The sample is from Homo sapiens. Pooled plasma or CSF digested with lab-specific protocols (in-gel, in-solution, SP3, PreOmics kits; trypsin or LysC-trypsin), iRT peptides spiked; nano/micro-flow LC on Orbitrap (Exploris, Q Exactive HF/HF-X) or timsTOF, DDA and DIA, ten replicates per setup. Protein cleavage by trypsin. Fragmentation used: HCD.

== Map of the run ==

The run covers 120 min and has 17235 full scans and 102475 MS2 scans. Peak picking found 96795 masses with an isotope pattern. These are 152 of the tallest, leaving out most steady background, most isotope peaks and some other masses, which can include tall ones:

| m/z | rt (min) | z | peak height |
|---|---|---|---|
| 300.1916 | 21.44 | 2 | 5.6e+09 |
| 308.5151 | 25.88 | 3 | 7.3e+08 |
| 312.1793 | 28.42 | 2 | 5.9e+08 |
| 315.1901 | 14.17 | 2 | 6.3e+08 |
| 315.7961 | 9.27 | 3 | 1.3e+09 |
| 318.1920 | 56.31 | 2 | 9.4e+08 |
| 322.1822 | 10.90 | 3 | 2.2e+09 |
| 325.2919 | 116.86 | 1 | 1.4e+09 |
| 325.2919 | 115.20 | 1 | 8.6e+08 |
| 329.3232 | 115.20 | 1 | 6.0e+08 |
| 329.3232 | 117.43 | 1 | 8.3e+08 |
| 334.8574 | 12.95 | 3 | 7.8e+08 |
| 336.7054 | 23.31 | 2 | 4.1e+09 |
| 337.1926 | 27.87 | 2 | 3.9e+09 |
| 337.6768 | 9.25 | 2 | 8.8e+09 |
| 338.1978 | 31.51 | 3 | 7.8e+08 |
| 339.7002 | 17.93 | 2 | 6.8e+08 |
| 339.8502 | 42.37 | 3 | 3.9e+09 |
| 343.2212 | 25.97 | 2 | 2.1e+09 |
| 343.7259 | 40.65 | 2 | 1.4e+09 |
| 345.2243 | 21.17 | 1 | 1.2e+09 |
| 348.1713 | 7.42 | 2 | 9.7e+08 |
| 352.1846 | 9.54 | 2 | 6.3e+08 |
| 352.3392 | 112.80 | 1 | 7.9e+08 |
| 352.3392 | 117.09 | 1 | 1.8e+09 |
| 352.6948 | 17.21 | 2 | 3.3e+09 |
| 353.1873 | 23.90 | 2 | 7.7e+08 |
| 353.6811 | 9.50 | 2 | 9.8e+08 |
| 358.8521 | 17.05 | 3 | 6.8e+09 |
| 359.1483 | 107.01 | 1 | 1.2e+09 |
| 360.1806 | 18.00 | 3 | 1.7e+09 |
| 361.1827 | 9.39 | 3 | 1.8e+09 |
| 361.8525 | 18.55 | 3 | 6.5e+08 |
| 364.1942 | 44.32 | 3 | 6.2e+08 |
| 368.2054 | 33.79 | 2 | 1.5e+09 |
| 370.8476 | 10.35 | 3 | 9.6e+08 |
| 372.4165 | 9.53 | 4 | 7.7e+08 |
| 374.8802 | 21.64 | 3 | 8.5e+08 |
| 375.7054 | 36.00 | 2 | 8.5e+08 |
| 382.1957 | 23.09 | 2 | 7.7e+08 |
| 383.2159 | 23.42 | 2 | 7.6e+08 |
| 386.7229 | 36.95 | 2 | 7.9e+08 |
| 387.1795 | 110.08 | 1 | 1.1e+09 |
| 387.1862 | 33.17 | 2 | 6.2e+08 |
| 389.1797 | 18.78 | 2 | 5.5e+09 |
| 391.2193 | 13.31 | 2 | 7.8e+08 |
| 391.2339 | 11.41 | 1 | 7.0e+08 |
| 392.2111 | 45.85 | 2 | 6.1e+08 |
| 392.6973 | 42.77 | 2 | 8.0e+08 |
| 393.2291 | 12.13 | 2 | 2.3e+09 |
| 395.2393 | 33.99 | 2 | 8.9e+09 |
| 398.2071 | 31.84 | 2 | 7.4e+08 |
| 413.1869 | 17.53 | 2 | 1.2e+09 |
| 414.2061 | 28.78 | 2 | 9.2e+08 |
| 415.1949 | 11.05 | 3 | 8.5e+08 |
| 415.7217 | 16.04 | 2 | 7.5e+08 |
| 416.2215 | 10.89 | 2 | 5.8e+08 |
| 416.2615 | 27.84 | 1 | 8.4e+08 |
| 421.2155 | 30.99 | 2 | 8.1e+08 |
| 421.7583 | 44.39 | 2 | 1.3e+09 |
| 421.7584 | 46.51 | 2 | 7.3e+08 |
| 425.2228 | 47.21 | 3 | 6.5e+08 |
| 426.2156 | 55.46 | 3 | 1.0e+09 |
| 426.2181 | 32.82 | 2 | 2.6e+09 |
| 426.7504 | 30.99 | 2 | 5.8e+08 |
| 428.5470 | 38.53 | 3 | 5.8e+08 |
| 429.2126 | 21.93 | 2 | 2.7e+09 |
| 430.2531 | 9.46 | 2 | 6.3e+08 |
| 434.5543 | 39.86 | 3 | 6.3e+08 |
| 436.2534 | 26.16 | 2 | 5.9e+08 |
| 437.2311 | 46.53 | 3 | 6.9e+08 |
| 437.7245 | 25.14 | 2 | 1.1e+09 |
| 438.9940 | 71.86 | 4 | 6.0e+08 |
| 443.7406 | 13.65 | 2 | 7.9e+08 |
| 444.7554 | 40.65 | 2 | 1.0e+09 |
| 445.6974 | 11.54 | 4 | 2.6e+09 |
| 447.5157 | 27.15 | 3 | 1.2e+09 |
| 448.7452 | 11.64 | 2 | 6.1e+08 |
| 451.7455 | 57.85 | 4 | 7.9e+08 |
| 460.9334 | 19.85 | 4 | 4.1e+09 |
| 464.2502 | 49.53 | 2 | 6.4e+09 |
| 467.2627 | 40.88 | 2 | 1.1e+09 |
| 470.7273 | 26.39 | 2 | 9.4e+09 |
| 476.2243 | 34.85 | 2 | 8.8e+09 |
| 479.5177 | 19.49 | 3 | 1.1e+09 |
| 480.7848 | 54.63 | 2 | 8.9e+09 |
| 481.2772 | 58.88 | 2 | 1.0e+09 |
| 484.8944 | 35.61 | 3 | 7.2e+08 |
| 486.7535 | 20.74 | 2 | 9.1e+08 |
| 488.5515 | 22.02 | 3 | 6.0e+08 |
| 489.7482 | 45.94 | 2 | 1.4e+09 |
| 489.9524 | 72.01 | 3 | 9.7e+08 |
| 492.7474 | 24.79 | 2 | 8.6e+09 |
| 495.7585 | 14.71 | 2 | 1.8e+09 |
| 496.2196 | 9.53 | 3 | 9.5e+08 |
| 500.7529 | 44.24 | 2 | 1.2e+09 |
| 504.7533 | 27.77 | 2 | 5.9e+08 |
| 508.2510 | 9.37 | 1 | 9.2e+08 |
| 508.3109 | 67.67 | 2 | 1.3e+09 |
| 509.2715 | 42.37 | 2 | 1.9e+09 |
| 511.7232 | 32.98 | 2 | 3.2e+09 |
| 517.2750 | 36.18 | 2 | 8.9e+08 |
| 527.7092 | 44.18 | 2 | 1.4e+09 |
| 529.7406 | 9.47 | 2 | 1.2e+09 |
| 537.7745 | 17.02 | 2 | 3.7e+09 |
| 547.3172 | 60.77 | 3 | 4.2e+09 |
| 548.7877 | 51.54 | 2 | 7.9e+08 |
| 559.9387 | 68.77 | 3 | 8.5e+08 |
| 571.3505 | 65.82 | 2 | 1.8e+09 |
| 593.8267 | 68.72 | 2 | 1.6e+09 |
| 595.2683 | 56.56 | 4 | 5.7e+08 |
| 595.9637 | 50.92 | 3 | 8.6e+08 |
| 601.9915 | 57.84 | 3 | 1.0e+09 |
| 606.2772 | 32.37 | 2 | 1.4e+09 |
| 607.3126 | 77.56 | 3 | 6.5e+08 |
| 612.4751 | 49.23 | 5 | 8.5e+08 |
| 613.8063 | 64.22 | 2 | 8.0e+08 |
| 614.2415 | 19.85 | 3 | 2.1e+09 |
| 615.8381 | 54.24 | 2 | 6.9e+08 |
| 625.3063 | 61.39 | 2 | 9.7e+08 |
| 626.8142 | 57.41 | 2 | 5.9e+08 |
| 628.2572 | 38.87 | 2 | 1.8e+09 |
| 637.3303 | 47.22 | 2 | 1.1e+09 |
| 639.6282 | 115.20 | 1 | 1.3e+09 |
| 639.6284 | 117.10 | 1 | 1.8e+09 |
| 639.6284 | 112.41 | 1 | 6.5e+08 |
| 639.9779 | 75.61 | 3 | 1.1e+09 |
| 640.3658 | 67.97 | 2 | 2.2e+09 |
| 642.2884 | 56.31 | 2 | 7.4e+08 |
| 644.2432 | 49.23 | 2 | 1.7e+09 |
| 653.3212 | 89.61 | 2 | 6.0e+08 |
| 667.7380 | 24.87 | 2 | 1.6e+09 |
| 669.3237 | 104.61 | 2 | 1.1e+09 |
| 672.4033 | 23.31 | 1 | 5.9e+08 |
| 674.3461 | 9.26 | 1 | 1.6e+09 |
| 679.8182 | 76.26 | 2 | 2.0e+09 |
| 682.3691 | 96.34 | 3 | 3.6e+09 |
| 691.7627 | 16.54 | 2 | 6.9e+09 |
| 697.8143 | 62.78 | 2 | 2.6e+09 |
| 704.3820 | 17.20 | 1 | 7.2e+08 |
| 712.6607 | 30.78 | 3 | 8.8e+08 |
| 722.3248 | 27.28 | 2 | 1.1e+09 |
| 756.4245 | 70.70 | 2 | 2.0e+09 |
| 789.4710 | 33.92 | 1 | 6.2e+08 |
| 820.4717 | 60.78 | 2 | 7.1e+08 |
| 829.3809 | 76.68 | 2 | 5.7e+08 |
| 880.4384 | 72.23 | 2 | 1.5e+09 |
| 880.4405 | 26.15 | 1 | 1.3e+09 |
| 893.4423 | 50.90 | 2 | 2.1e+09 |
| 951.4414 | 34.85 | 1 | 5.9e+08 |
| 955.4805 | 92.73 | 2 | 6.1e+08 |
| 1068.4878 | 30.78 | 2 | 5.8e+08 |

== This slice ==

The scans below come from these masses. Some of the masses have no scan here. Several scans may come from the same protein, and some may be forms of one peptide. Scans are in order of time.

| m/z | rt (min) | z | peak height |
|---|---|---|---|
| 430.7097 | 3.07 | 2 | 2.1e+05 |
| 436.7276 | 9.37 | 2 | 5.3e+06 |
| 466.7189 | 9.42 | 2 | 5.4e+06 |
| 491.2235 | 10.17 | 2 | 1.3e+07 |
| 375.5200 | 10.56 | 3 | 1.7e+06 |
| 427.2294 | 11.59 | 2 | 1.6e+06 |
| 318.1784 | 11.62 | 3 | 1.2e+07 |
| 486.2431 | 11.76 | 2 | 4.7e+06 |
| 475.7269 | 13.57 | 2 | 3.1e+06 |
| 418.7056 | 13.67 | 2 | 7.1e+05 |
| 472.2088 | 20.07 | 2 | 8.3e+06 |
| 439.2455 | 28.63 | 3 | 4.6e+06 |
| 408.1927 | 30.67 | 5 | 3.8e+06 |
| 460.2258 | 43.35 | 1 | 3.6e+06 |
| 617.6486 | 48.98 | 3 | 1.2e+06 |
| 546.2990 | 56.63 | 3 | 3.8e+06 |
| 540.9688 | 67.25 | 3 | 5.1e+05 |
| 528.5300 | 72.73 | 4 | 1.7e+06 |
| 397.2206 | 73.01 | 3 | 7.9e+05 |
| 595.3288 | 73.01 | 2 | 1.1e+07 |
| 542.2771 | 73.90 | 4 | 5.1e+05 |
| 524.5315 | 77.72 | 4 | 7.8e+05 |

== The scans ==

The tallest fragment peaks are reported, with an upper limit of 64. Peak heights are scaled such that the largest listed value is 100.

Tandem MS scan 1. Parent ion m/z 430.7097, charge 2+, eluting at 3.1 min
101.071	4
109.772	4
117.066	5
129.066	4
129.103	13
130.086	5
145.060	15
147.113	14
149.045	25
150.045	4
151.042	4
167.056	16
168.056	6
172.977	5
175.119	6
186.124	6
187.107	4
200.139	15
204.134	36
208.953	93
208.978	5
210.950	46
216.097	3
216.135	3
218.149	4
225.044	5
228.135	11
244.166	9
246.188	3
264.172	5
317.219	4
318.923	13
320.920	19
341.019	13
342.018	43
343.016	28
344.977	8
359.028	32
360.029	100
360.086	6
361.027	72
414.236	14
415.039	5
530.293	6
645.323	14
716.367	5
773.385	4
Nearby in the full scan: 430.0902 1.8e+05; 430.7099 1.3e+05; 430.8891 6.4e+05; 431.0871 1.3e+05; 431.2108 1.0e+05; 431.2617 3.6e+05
Ions assigned:
y(1) 147.113
y(2) 244.166
y(5) 530.293
y(6) 645.323
y(7) 716.367
y(8) 773.385
b(2) 145.060
b(3) 216.097
y(1)-18 129.103
y(1)-17 130.086
y(4)-18^2 228.135
a(2) 117.066
Imm-Q 101.071
Leading candidate: SGADGQTPK (probable)
Protein: Trans-Golgi network integral membrane protein 2 (TGOLN2, O43493)

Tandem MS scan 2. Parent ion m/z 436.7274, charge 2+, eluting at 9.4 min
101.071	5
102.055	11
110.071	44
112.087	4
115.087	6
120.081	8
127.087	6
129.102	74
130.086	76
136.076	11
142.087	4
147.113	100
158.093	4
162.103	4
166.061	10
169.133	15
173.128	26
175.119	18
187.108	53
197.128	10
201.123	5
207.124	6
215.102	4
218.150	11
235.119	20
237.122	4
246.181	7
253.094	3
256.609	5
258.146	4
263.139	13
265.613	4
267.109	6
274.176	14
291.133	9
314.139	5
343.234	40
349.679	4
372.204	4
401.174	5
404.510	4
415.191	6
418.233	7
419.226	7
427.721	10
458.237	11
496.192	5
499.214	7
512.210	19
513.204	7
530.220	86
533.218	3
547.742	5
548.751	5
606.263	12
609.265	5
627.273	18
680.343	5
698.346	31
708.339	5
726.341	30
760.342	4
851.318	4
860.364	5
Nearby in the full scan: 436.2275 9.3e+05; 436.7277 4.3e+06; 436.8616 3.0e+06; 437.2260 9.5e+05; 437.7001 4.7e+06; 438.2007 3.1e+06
Ions assigned:
y(1) 147.113
y(2) 246.181
y(3) 343.234
y(6)^2 372.204
b(3) 415.191
b(4) 530.220
b(4)^2 265.613
b(5) 627.273
b(5)^2 314.139
b(6) 726.341
y(1)-18 129.102
y(1)-17 130.086
b(4)-18 512.210
b(4)-18^2 256.609
b(5)-18 609.265
a(1) 102.055
a(6) 698.346
prec-18^2 427.721
internal PV-28 169.133
internal PV 197.128
internal ERD 401.174
Imm-R-17 112.087
Leading candidate: EERDPVK (probable)
Protein: Contactin-2 (CNTN2, Q02246)

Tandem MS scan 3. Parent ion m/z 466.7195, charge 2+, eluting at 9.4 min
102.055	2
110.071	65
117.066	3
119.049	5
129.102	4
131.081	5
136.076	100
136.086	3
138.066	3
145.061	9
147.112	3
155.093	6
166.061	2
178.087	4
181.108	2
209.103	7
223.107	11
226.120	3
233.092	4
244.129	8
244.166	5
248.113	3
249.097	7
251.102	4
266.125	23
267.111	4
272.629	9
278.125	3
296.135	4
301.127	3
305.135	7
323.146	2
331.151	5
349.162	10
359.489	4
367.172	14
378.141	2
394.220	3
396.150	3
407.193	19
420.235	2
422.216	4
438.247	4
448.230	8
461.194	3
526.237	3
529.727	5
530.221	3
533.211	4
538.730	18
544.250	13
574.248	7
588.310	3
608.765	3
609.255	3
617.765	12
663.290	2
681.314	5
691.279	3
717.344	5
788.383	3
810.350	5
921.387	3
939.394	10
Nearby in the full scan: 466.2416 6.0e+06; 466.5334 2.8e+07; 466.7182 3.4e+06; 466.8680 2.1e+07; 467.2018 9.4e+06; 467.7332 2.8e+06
Ions assigned:
y(1) 147.112
y(2) 244.166
y(5) 588.310
y(6) 717.344
y(7) 788.383
b(2) 145.061
y(1)-18 129.102
a(2) 117.066
Imm-E 102.055
Leading candidate: SGAEDQTPK (probable)
Protein: Trans-Golgi network integral membrane protein 2 (TGOLN2, O43493)

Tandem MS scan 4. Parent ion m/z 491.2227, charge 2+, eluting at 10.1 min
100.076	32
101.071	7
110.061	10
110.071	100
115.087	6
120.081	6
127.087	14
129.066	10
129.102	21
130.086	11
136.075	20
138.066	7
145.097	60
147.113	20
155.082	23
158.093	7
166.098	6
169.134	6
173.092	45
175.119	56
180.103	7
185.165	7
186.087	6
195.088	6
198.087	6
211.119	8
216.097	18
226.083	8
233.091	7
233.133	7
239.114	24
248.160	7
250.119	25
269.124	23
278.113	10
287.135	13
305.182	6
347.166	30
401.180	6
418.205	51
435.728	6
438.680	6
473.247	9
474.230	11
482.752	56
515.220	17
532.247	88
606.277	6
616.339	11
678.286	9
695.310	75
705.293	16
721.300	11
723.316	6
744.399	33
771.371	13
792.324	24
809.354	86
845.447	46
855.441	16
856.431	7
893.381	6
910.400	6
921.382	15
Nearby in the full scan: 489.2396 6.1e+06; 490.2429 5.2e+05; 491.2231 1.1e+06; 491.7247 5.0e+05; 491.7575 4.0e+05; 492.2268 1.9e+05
Ions assigned:
y(1) 175.119
y(3) 347.166
y(4) 418.205
y(5) 532.247
y(6) 695.310
y(7) 809.354
y(8) 910.400
b(2) 173.092
b(3) 287.135
y(1)-17 158.093
y(4)-17 401.180
y(5)-17 515.220
y(6)-17 678.286
y(7)-17 792.324
y(8)-17 893.381
b(2)-18 155.082
b(3)-18 269.124
a(2) 145.097
internal AG-28 101.071
internal AG 129.066
internal NA 186.087
internal TN-18 198.087
internal TN 216.097
internal NY-28 250.119
internal NY 278.113
Imm-Y 136.075
Leading candidate: ATNYNAGDR (confident)
Protein: Lysozyme C (LYZ, P61626)

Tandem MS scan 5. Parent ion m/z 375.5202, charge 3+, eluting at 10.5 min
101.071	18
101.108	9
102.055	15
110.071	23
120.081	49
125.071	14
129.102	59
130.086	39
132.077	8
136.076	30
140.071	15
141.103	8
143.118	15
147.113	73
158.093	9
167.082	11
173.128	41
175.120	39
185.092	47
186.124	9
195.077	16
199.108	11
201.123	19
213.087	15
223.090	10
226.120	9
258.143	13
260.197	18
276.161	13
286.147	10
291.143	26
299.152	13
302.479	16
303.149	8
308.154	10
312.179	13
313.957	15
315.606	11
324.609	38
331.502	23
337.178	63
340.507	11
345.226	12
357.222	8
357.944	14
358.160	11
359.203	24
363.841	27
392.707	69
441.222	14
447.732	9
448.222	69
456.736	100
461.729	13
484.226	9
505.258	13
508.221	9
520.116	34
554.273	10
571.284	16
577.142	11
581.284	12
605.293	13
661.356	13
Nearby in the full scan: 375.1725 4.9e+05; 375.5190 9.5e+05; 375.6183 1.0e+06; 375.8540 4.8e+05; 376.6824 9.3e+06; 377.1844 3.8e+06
Ions assigned:
y(1) 175.120
y(3) 359.203
y(5) 571.284
y(5)^2 286.147
y(7)^2 392.707
y(8)^2 456.736
y(9)^2 505.258
y(9)^3 337.178
b(2) 213.087
b(5) 554.273
y(1)-17 158.093
y(8)-18^2 447.732
y(8)-17^2 448.222
b(2)-18 195.077
a(2) 185.092
Imm-Q 101.071
Leading candidate: DPQGRPDSPR (confident)
Protein: Metabotropic glycine receptor (GPR158, Q5T848)

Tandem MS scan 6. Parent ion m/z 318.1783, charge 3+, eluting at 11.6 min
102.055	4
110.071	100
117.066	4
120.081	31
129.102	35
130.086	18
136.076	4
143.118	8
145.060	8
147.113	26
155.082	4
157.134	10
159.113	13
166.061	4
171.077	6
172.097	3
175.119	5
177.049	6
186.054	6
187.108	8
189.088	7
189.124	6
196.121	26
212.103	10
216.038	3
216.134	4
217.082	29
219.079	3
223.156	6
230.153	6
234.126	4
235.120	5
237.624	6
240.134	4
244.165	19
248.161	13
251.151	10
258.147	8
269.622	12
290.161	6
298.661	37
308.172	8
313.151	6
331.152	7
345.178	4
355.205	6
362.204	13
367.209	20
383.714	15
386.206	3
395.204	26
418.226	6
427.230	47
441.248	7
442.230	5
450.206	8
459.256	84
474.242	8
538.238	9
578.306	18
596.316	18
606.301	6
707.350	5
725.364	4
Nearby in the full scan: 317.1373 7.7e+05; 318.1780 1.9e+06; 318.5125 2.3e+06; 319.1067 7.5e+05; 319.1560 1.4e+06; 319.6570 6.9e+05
Ions assigned:
y(1) 147.113
y(2) 248.161
y(3) 362.204
y(4) 459.256
y(5) 596.316
y(5)^2 298.661
y(6)^2 355.205
y(7)^2 383.714
y(8)^2 427.230
b(2) 187.108
y(1)-18 129.102
y(1)-17 130.086
y(3)-17 345.178
y(4)-18 441.248
y(4)-17 442.230
y(5)-18 578.306
y(8)-18^2 418.226
a(2) 159.113
a(3) 216.134
internal SG-28 117.066
internal SG 145.060
internal PN 212.103
internal LH-28 223.156
internal HP 235.120
internal SGL-18 240.134
internal LH 251.151
internal SGL 258.147
internal GLH 308.172
internal PNT 313.151
internal SGLH 395.204
Imm-H 110.071
Leading candidate: VSGLHPNTK (confident)
Protein: Contactin-2 (CNTN2, Q02246)

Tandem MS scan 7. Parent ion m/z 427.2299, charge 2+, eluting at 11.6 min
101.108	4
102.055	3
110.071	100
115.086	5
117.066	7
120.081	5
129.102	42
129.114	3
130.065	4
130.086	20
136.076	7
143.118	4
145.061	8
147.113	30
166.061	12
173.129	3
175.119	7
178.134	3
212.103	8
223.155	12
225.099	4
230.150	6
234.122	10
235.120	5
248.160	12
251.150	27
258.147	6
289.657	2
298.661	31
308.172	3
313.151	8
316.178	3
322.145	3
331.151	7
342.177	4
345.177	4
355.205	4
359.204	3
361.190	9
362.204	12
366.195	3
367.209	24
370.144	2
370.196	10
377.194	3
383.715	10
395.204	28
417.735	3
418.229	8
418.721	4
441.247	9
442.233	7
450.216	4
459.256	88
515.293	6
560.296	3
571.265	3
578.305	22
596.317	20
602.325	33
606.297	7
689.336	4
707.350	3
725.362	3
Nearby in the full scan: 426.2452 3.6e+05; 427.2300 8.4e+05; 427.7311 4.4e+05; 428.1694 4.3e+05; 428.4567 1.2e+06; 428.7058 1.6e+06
Compared with scan 6, the neutral mass is about 99.07 Da lighter. The two peak together, so the shorter may have broken off the longer in the ion source. The peaks in common include scan 6's y(1), y(2), y(3), y(4), y(5), y(5)^2, y(6)^2 and y(7)^2.
Ions assigned:
y(1) 147.113
y(2) 248.160
y(3) 362.204
y(4) 459.256
y(5) 596.317
y(5)^2 298.661
y(6)^2 355.205
y(7)^2 383.715
b(2) 145.061
b(3) 258.147
b(4) 395.204
b(6) 606.297
b(7) 707.350
y(1)-18 129.102
y(1)-17 130.086
y(3)-17 345.177
y(4)-18 441.247
y(4)-17 442.233
y(5)-18 578.305
y(5)-18^2 289.657
b(4)-18 377.194
b(7)-18 689.336
a(2) 117.066
a(3) 230.150
a(4) 367.209
prec-18^2 418.229
prec-17^2 418.721
internal PN 212.103
internal LH-28 223.155
internal HP 235.120
internal LH 251.150
internal GLH 308.172
internal PNT 313.151
Imm-K 101.108
Imm-H 110.071
Leading candidate: SGLHPNTK (confident)
Protein: Contactin-2 (CNTN2, Q02246)

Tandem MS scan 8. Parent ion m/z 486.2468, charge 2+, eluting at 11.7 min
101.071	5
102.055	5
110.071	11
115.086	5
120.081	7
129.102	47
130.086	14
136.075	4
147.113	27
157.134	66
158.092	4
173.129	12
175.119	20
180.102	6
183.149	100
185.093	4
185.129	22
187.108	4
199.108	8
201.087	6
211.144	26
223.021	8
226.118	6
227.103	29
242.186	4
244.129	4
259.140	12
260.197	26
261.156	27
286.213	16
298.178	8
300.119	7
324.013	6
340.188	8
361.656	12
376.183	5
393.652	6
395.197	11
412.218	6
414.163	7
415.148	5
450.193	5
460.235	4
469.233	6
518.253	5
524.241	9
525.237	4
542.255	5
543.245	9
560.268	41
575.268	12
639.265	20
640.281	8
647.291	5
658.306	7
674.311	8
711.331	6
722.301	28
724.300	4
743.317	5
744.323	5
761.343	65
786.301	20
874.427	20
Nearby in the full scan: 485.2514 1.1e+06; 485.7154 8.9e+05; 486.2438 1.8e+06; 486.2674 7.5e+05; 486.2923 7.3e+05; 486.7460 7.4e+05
Ions assigned:
y(1) 147.113
y(2) 261.156
y(3) 376.183
y(5) 560.268
y(6) 674.311
y(7) 761.343
y(8) 874.427
b(2) 211.144
b(3) 298.178
b(4) 412.218
b(7) 711.331
y(1)-18 129.102
y(1)-17 130.086
y(2)-17 244.129
y(5)-18 542.255
y(5)-17 543.245
y(7)-17 744.323
a(2) 183.149
internal PS 185.093
internal PSD 300.119
internal NPSD 414.163
Leading candidate: PISNPSDNK (probable)
Protein: Trans-Golgi network integral membrane protein 2 (TGOLN2, O43493)

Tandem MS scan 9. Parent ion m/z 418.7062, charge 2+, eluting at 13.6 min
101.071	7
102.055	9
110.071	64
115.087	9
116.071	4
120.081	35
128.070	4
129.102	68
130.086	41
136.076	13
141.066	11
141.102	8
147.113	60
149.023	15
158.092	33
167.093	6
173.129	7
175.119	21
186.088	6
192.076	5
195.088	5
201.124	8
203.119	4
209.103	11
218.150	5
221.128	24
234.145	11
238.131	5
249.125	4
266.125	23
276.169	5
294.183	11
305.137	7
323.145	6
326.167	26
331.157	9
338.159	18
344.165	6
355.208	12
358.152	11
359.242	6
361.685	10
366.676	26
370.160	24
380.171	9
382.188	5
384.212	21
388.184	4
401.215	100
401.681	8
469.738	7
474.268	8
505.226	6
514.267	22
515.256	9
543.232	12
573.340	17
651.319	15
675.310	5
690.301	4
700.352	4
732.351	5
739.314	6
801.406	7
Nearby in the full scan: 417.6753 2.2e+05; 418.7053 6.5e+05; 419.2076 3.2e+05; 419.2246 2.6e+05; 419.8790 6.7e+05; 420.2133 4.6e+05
Ions assigned:
y(1) 147.113
y(2) 294.183
y(4) 514.267
y(5) 651.319
y(5)^2 326.167
y(6)^2 361.685
b(2) 186.088
b(3) 323.145
b(4) 380.171
b(5) 543.232
b(6) 690.301
y(1)-18 129.102
y(1)-17 130.086
y(2)-18 276.169
y(4)-17^2 249.125
b(3)-18 305.137
a(2) 158.092
internal AHG 266.125
internal HGY 358.152
Imm-H 110.071
Imm-F 120.081
Imm-Y 136.076
Leading candidate: NAHGYFK (confident)
Protein: Protein kinase C-binding protein NELL2 (NELL2, Q99435)

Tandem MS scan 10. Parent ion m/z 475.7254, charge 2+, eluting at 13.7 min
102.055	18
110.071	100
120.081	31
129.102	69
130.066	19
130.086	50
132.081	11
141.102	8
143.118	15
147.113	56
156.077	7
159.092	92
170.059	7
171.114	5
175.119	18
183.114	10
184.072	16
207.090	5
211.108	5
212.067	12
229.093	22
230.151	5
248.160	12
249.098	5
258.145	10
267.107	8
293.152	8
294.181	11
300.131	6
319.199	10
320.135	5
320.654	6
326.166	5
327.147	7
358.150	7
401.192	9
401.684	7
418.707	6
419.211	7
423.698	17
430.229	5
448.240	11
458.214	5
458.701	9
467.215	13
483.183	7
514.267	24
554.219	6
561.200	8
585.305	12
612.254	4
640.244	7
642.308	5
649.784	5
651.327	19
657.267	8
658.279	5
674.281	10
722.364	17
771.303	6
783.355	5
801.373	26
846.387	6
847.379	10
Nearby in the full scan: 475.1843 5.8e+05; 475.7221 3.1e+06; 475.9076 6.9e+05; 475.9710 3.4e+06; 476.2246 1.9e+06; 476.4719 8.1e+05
Against scan 9, this peptide measures about 114.04 Da heavier. The peaks in common include that scan's y(1), y(2), y(4), y(5) and y(5)^2. Shifted by that mass, divided by the ion's charge: scan 9's b(2) to 300.131 (b(3) here), y(6)^2 to 418.707 (y(7)^2 here).
Ions assigned:
y(1) 147.113
y(2) 294.181
y(4) 514.267
y(5) 651.327
y(5)^2 326.166
y(6) 722.364
y(7)^2 418.707
b(2) 229.093
b(3) 300.131
y(1)-18 129.102
y(1)-17 130.086
b(2)-17 212.067
b(6)-17 640.244
b(6)-18^2 320.135
prec-17^2 467.215
internal HGY 358.150
Imm-H 110.071
Imm-F 120.081
Leading candidate: NNAHGYFK (probable)
Protein: Protein kinase C-binding protein NELL2 (NELL2, Q99435)

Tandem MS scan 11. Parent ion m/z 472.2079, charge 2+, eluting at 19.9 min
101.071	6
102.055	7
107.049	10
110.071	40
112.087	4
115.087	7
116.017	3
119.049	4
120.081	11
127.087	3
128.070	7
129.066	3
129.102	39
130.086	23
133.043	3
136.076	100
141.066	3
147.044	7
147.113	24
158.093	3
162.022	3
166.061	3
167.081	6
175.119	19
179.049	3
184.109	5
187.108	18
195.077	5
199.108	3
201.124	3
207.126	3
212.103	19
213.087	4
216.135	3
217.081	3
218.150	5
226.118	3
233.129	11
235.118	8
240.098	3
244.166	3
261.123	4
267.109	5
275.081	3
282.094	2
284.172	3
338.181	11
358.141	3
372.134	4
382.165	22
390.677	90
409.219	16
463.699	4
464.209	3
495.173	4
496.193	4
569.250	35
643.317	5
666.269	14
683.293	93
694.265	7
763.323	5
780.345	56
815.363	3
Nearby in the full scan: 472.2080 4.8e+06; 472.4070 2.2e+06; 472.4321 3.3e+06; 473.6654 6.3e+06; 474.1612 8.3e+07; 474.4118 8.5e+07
Ions assigned:
y(1) 175.119
y(2) 338.181
y(3) 409.219
y(4) 569.250
y(5) 683.293
y(6) 780.345
y(6)^2 390.677
b(2) 261.123
y(1)-17 158.093
y(5)-17 666.269
y(6)-17 763.323
y(6)-17^2 382.165
b(3)-17 358.141
a(2) 233.129
prec-17^2 463.699
internal PN-28 184.109
internal PN 212.103
internal NC(+57.02) 275.081
internal PNC(+57.02) 372.134
Imm-R-17 112.087
Imm-C(cam) 133.043
Imm-Y 136.076
Leading candidate: YPNC(+57.02)AYR (confident)
Protein: Ribonuclease pancreatic (RNASE1, P07998)

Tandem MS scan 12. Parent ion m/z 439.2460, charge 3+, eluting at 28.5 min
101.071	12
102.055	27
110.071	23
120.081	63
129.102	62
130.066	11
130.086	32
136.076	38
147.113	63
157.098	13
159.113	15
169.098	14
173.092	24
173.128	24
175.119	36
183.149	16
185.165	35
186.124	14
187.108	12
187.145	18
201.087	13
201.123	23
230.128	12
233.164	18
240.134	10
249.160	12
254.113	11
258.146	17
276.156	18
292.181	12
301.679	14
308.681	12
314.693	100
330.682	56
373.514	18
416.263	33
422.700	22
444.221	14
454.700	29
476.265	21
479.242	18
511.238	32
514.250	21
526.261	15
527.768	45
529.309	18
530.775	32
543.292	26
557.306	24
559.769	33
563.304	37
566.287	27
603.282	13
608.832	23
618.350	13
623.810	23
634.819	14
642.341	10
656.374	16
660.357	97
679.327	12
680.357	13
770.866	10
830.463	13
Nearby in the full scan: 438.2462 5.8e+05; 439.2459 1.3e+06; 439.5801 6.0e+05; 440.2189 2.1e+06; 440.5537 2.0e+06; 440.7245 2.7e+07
Ions assigned:
y(1) 147.113
y(2) 276.156
y(5) 563.304
y(6) 660.357
y(6)^2 330.682
y(8) 830.463
y(11)^2 608.832
b(2) 187.108
b(5) 543.292
b(6) 656.374
y(1)-18 129.102
y(1)-17 130.086
y(2)-18 258.146
y(2)-17^2 130.066
y(4)-17^2 230.128
y(6)-18 642.341
b(2)-18 169.098
b(5)-17 526.261
a(2) 159.113
internal SNK(+57.02)G 444.221
internal PSSIE 514.250
Imm-E 102.055
Leading candidate: VSNK(+57.02)GLPSSIEK (likely)
Protein: Immunoglobulin heavy constant gamma 4 (IGHG4, P01861), if the peptide is right

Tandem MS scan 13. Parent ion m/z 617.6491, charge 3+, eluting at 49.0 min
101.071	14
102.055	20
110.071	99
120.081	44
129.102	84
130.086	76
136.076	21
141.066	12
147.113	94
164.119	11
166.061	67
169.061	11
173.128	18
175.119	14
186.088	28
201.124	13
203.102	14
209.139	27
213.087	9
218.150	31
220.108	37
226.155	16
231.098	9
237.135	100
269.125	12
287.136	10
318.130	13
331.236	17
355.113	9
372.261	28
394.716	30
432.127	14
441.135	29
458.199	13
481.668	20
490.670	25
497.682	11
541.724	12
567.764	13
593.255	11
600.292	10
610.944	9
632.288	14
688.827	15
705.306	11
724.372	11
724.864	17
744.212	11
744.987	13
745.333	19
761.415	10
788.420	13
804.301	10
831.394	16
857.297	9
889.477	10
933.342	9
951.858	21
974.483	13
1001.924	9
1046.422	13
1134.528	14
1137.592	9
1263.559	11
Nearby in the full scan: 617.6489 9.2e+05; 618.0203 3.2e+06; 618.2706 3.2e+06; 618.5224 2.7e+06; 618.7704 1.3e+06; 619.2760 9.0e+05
Ions assigned:
y(1) 147.113
y(3) 372.261
y(6) 761.415
y(7) 889.477
y(9) 1137.592
b(2) 186.088
b(3) 287.136
y(1)-18 129.102
y(1)-17 130.086
y(12)-18^2 724.372
y(12)-17^2 724.864
b(2)-17 169.061
b(3)-18 269.125
Imm-Q 101.071
Imm-E 102.055
Imm-F 120.081
Leading candidate: ANTVQEATFQM(+15.99)ELPKK (probable)
Protein: Inter-alpha-trypsin inhibitor heavy chain H4 (ITIH4, Q14624)

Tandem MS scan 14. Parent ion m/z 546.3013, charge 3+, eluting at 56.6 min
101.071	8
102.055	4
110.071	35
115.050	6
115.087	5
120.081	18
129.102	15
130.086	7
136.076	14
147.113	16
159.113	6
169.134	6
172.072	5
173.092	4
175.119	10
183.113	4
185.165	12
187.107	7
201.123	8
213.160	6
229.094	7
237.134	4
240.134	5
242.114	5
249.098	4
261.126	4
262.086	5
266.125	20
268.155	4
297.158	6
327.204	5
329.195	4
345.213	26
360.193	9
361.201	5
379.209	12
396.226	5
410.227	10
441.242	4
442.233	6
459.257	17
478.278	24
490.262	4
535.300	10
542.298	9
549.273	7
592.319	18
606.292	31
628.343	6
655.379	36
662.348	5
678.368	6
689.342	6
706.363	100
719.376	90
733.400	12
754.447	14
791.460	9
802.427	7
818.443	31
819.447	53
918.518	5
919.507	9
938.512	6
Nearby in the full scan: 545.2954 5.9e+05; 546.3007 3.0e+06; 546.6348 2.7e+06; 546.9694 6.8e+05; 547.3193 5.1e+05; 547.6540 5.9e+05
Ions assigned:
y(1) 147.113
y(3) 345.213
y(4) 459.257
y(5) 606.292
y(6) 719.376
y(6)^2 360.193
y(7) 818.443
b(2) 266.125
b(3) 379.209
b(4) 478.278
b(5) 535.300
b(5)^2 268.155
b(6) 592.319
b(7) 706.363
b(8) 819.447
b(8)^2 410.227
b(9) 918.518
y(1)-18 129.102
y(1)-17 130.086
y(3)-18 327.204
y(4)-18 441.242
y(4)-17 442.233
y(5)-64 542.298
y(6)-64 655.379
y(7)-64 754.447
b(2)-17 249.098
b(3)-18 361.201
b(7)-17 689.342
b(8)-17 802.427
a(7) 678.368
internal GG 115.050
internal GN 172.072
internal LV-28 185.165
internal LV 213.160
internal GGN 229.094
internal IM(+15.99) 261.126
internal M(+15.99)N 262.086
Imm-Q 101.071
Imm-H 110.071
Leading candidate: HQLVGGNLVIM(+15.99)NPTK (confident)
Protein: Contactin-2 (CNTN2, Q02246)

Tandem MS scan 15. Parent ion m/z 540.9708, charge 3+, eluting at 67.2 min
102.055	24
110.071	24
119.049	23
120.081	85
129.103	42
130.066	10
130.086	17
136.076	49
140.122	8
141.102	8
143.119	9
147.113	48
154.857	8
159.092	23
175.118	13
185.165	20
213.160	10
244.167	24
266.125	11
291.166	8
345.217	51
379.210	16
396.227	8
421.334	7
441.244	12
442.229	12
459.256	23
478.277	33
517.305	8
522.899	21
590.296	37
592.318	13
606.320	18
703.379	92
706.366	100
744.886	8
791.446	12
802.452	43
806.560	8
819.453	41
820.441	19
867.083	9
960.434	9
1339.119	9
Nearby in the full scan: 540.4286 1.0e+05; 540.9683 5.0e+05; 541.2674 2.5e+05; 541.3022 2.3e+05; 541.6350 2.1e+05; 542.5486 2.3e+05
Against scan 14, this peptide measures about 15.99 Da lighter. Recurring here: scan 14's b(3), b(4), b(6), b(7), b(8), y(1), y(3) and y(4). Moved by the same mass: scan 14's y(5) to 590.296, y(6) to 703.379, y(7) to 802.452.
Ions assigned:
y(1) 147.113
y(3) 345.217
y(4) 459.256
y(5) 590.296
y(6) 703.379
y(7) 802.452
b(2) 266.125
b(3) 379.210
b(4) 478.277
b(6) 592.318
b(7) 706.366
b(8) 819.453
y(1)-18 129.103
y(1)-17 130.086
y(4)-18 441.244
y(4)-17 442.229
internal LV-28 185.165
internal LV 213.160
Imm-H 110.071
Leading candidate: HQLVGGNLVIMNPTK (confident)
Protein: Contactin-2 (CNTN2, Q02246)

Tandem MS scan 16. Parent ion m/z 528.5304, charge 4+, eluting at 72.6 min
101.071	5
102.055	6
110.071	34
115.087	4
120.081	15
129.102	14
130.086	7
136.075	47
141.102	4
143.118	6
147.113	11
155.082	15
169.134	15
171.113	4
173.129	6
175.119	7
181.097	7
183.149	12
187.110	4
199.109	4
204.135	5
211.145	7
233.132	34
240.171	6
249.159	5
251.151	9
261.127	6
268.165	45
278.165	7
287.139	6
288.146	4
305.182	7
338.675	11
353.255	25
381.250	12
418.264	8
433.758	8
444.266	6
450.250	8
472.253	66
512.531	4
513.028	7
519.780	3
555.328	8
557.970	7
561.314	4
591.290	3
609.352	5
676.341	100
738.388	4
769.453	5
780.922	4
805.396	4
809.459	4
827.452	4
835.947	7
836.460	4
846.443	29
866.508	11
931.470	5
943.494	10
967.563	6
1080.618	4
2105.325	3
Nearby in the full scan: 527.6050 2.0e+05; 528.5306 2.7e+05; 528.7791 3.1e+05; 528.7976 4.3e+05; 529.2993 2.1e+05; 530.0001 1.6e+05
Ions assigned:
y(1) 147.113
y(2) 204.135
y(3) 305.182
y(4) 418.264
y(5) 555.328
y(5)^2 278.165
y(7) 769.453
y(8) 866.508
y(8)^2 433.758
y(9) 967.563
y(11)^2 609.352
y(12)^3 444.266
b(2) 261.127
y(1)-18 129.102
y(1)-17 130.086
y(2)-17 187.110
y(15)-17^2 835.947
a(2) 233.132
prec-64^4 512.531
Imm-Q 101.071
Imm-H 110.071
Imm-Y 136.075
Leading candidate: M(+15.99)LYQNDLHLTPTLHLTGK (confident)
Protein: Contactin-2 (CNTN2, Q02246)

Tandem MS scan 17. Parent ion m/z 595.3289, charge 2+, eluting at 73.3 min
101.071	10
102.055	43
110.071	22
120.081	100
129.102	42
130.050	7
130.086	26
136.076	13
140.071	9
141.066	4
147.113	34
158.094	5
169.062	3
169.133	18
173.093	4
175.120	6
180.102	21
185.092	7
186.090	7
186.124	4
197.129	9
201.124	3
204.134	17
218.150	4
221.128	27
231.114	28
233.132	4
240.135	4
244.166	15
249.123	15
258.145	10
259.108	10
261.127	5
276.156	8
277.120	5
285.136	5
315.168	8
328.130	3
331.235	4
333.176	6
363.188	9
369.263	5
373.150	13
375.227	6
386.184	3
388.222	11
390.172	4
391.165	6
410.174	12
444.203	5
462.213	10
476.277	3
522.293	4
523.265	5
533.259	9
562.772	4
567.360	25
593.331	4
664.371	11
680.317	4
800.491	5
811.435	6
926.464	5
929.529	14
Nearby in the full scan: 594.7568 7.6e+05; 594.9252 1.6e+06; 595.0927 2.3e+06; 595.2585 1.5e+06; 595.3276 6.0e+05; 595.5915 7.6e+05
Ions assigned:
y(1) 147.113
y(2) 218.150
y(3) 331.235
y(7) 800.491
y(8) 929.529
b(2) 261.127
b(3) 390.172
y(1)-18 129.102
y(1)-17 130.086
y(2)-17 201.124
b(2)-64 197.129
a(2) 233.132
Imm-Q 101.071
Imm-E 102.055
Leading candidate: IM(+15.99)ELQDILAK (probable)
Protein: Protein kinase C-binding protein NELL2 (NELL2, Q99435)

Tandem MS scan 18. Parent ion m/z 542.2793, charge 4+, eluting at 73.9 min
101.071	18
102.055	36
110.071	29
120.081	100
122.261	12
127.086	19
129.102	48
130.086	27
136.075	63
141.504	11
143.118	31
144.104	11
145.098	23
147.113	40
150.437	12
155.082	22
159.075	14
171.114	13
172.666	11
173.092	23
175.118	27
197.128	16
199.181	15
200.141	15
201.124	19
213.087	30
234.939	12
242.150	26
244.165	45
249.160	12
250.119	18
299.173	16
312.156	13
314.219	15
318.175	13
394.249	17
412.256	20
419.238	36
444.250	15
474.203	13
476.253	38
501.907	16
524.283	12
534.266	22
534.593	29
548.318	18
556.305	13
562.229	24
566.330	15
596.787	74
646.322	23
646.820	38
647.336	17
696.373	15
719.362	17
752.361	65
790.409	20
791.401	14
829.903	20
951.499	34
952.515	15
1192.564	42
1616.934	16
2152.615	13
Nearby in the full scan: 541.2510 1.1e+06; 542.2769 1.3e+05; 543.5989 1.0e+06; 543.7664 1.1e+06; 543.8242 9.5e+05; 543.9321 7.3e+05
Ions assigned:
y(1) 175.118
y(3) 419.238
y(4) 556.305
y(5) 719.362
y(6) 790.409
y(10) 1192.564
y(10)^2 596.787
y(11)^2 646.322
y(13)^2 752.361
y(13)^3 501.907
y(14)^3 534.266
b(2) 242.150
b(3) 299.173
b(4) 412.256
b(6) 566.330
b(4)-18 394.249
b(6)-18 548.318
a(1) 101.071
internal PG-28 127.086
internal LG-28 143.118
internal PG 155.082
internal LG 171.114
internal VP 197.128
internal PD 213.087
internal PDV 312.156
Imm-H 110.071
Imm-F 120.081
Imm-Y 136.075
Leading candidate: QLGLPGPPDVPD(-18.01)HAAYHPFR (probable)
Protein: Inter-alpha-trypsin inhibitor heavy chain H4 (ITIH4, Q14624)

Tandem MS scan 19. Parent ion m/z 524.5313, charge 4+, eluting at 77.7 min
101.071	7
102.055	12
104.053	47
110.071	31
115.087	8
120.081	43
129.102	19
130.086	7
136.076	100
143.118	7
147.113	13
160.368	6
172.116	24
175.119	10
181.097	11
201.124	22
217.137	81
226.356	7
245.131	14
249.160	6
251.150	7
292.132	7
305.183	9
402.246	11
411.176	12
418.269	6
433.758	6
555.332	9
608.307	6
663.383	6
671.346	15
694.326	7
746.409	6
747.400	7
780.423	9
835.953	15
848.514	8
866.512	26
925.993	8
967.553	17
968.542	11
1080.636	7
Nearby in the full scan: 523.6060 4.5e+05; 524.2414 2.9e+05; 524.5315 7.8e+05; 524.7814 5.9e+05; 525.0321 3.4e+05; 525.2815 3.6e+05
Against scan 16, the neutral mass is about 16.00 Da lighter. Shared peaks include scan 16's y(1), y(3), y(4), y(5), y(8), y(8)^2 and y(9). Moved by the same mass: scan 16's b(2) to 245.131.
Ions assigned:
y(1) 147.113
y(3) 305.183
y(4) 418.269
y(5) 555.332
y(8) 866.512
y(8)^2 433.758
y(9) 967.553
y(10) 1080.636
y(14)^2 780.423
y(16)^2 925.993
b(2) 245.131
y(1)-18 129.102
y(1)-17 130.086
y(4)-17^2 201.124
y(8)-18 848.514
y(15)-17^2 835.953
a(2) 217.137
internal LH 251.150
internal YQ 292.132
internal PTLHLT 663.383
Imm-Q 101.071
Imm-M 104.053
Imm-H 110.071
Imm-Y 136.076
Leading candidate: MLYQNDLHLTPTLHLTGK (confident)
Protein: Contactin-2 (CNTN2, Q02246)

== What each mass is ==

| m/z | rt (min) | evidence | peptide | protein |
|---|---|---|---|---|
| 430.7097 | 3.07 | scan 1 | SGADGQTPK | TGOLN2 |
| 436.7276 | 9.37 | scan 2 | EERDPVK | CNTN2 |
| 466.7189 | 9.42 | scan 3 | SGAEDQTPK | TGOLN2 |
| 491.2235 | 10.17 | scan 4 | ATNYNAGDR | LYZ |
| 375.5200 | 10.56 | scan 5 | DPQGRPDSPR | GPR158 |
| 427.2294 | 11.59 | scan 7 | SGLHPNTK | CNTN2 |
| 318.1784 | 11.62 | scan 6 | VSGLHPNTK | CNTN2 |
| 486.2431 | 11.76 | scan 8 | PISNPSDNK | TGOLN2 |
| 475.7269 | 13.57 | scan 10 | NNAHGYFK | NELL2 |
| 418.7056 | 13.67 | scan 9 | NAHGYFK | NELL2 |
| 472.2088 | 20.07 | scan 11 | YPNC(+57.02)AYR | RNASE1 |
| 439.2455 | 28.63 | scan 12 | VSNK(+57.02)GLPSSIEK (uncertain) | IGHG4, if the peptide is right |
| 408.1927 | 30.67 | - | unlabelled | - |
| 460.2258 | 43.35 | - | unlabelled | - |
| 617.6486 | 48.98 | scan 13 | ANTVQEATFQM(+15.99)ELPKK | ITIH4 |
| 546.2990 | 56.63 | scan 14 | HQLVGGNLVIM(+15.99)NPTK | CNTN2 |
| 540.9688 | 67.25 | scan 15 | HQLVGGNLVIMNPTK | CNTN2 |
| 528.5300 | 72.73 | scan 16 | M(+15.99)LYQNDLHLTPTLHLTGK | CNTN2 |
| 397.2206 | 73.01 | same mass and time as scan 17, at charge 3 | IM(+15.99)ELQDILAK | NELL2 |
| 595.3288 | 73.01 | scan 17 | IM(+15.99)ELQDILAK | NELL2 |
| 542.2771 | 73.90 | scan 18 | QLGLPGPPDVPD(-18.01)HAAYHPFR | ITIH4 |
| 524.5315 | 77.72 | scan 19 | MLYQNDLHLTPTLHLTGK | CNTN2 |

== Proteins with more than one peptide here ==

- Scans 1, 3 and 8: 3 peptides of Trans-Golgi network integral membrane protein 2 (TGOLN2, O43493). These scans cover residues 182-190, 196-204 and 265-273 of its 437 residues.
- Scans 2, 6, 7, 14, 15, 16 and 19: 5 peptides of Contactin-2 (CNTN2, Q02246). These scans cover residues 88-102, 138-144, 875-883 and 949-966 of its 1040 residues.
- Scans 9, 10 and 17: 3 peptides of Protein kinase C-binding protein NELL2 (NELL2, Q99435). These scans cover residues 195-202 and 241-250 of its 816 residues.
- Scans 13 and 18: 2 peptides of Inter-alpha-trypsin inhibitor heavy chain H4 (ITIH4, Q14624). These scans cover residues 61-76 and 669-688 of its 930 residues.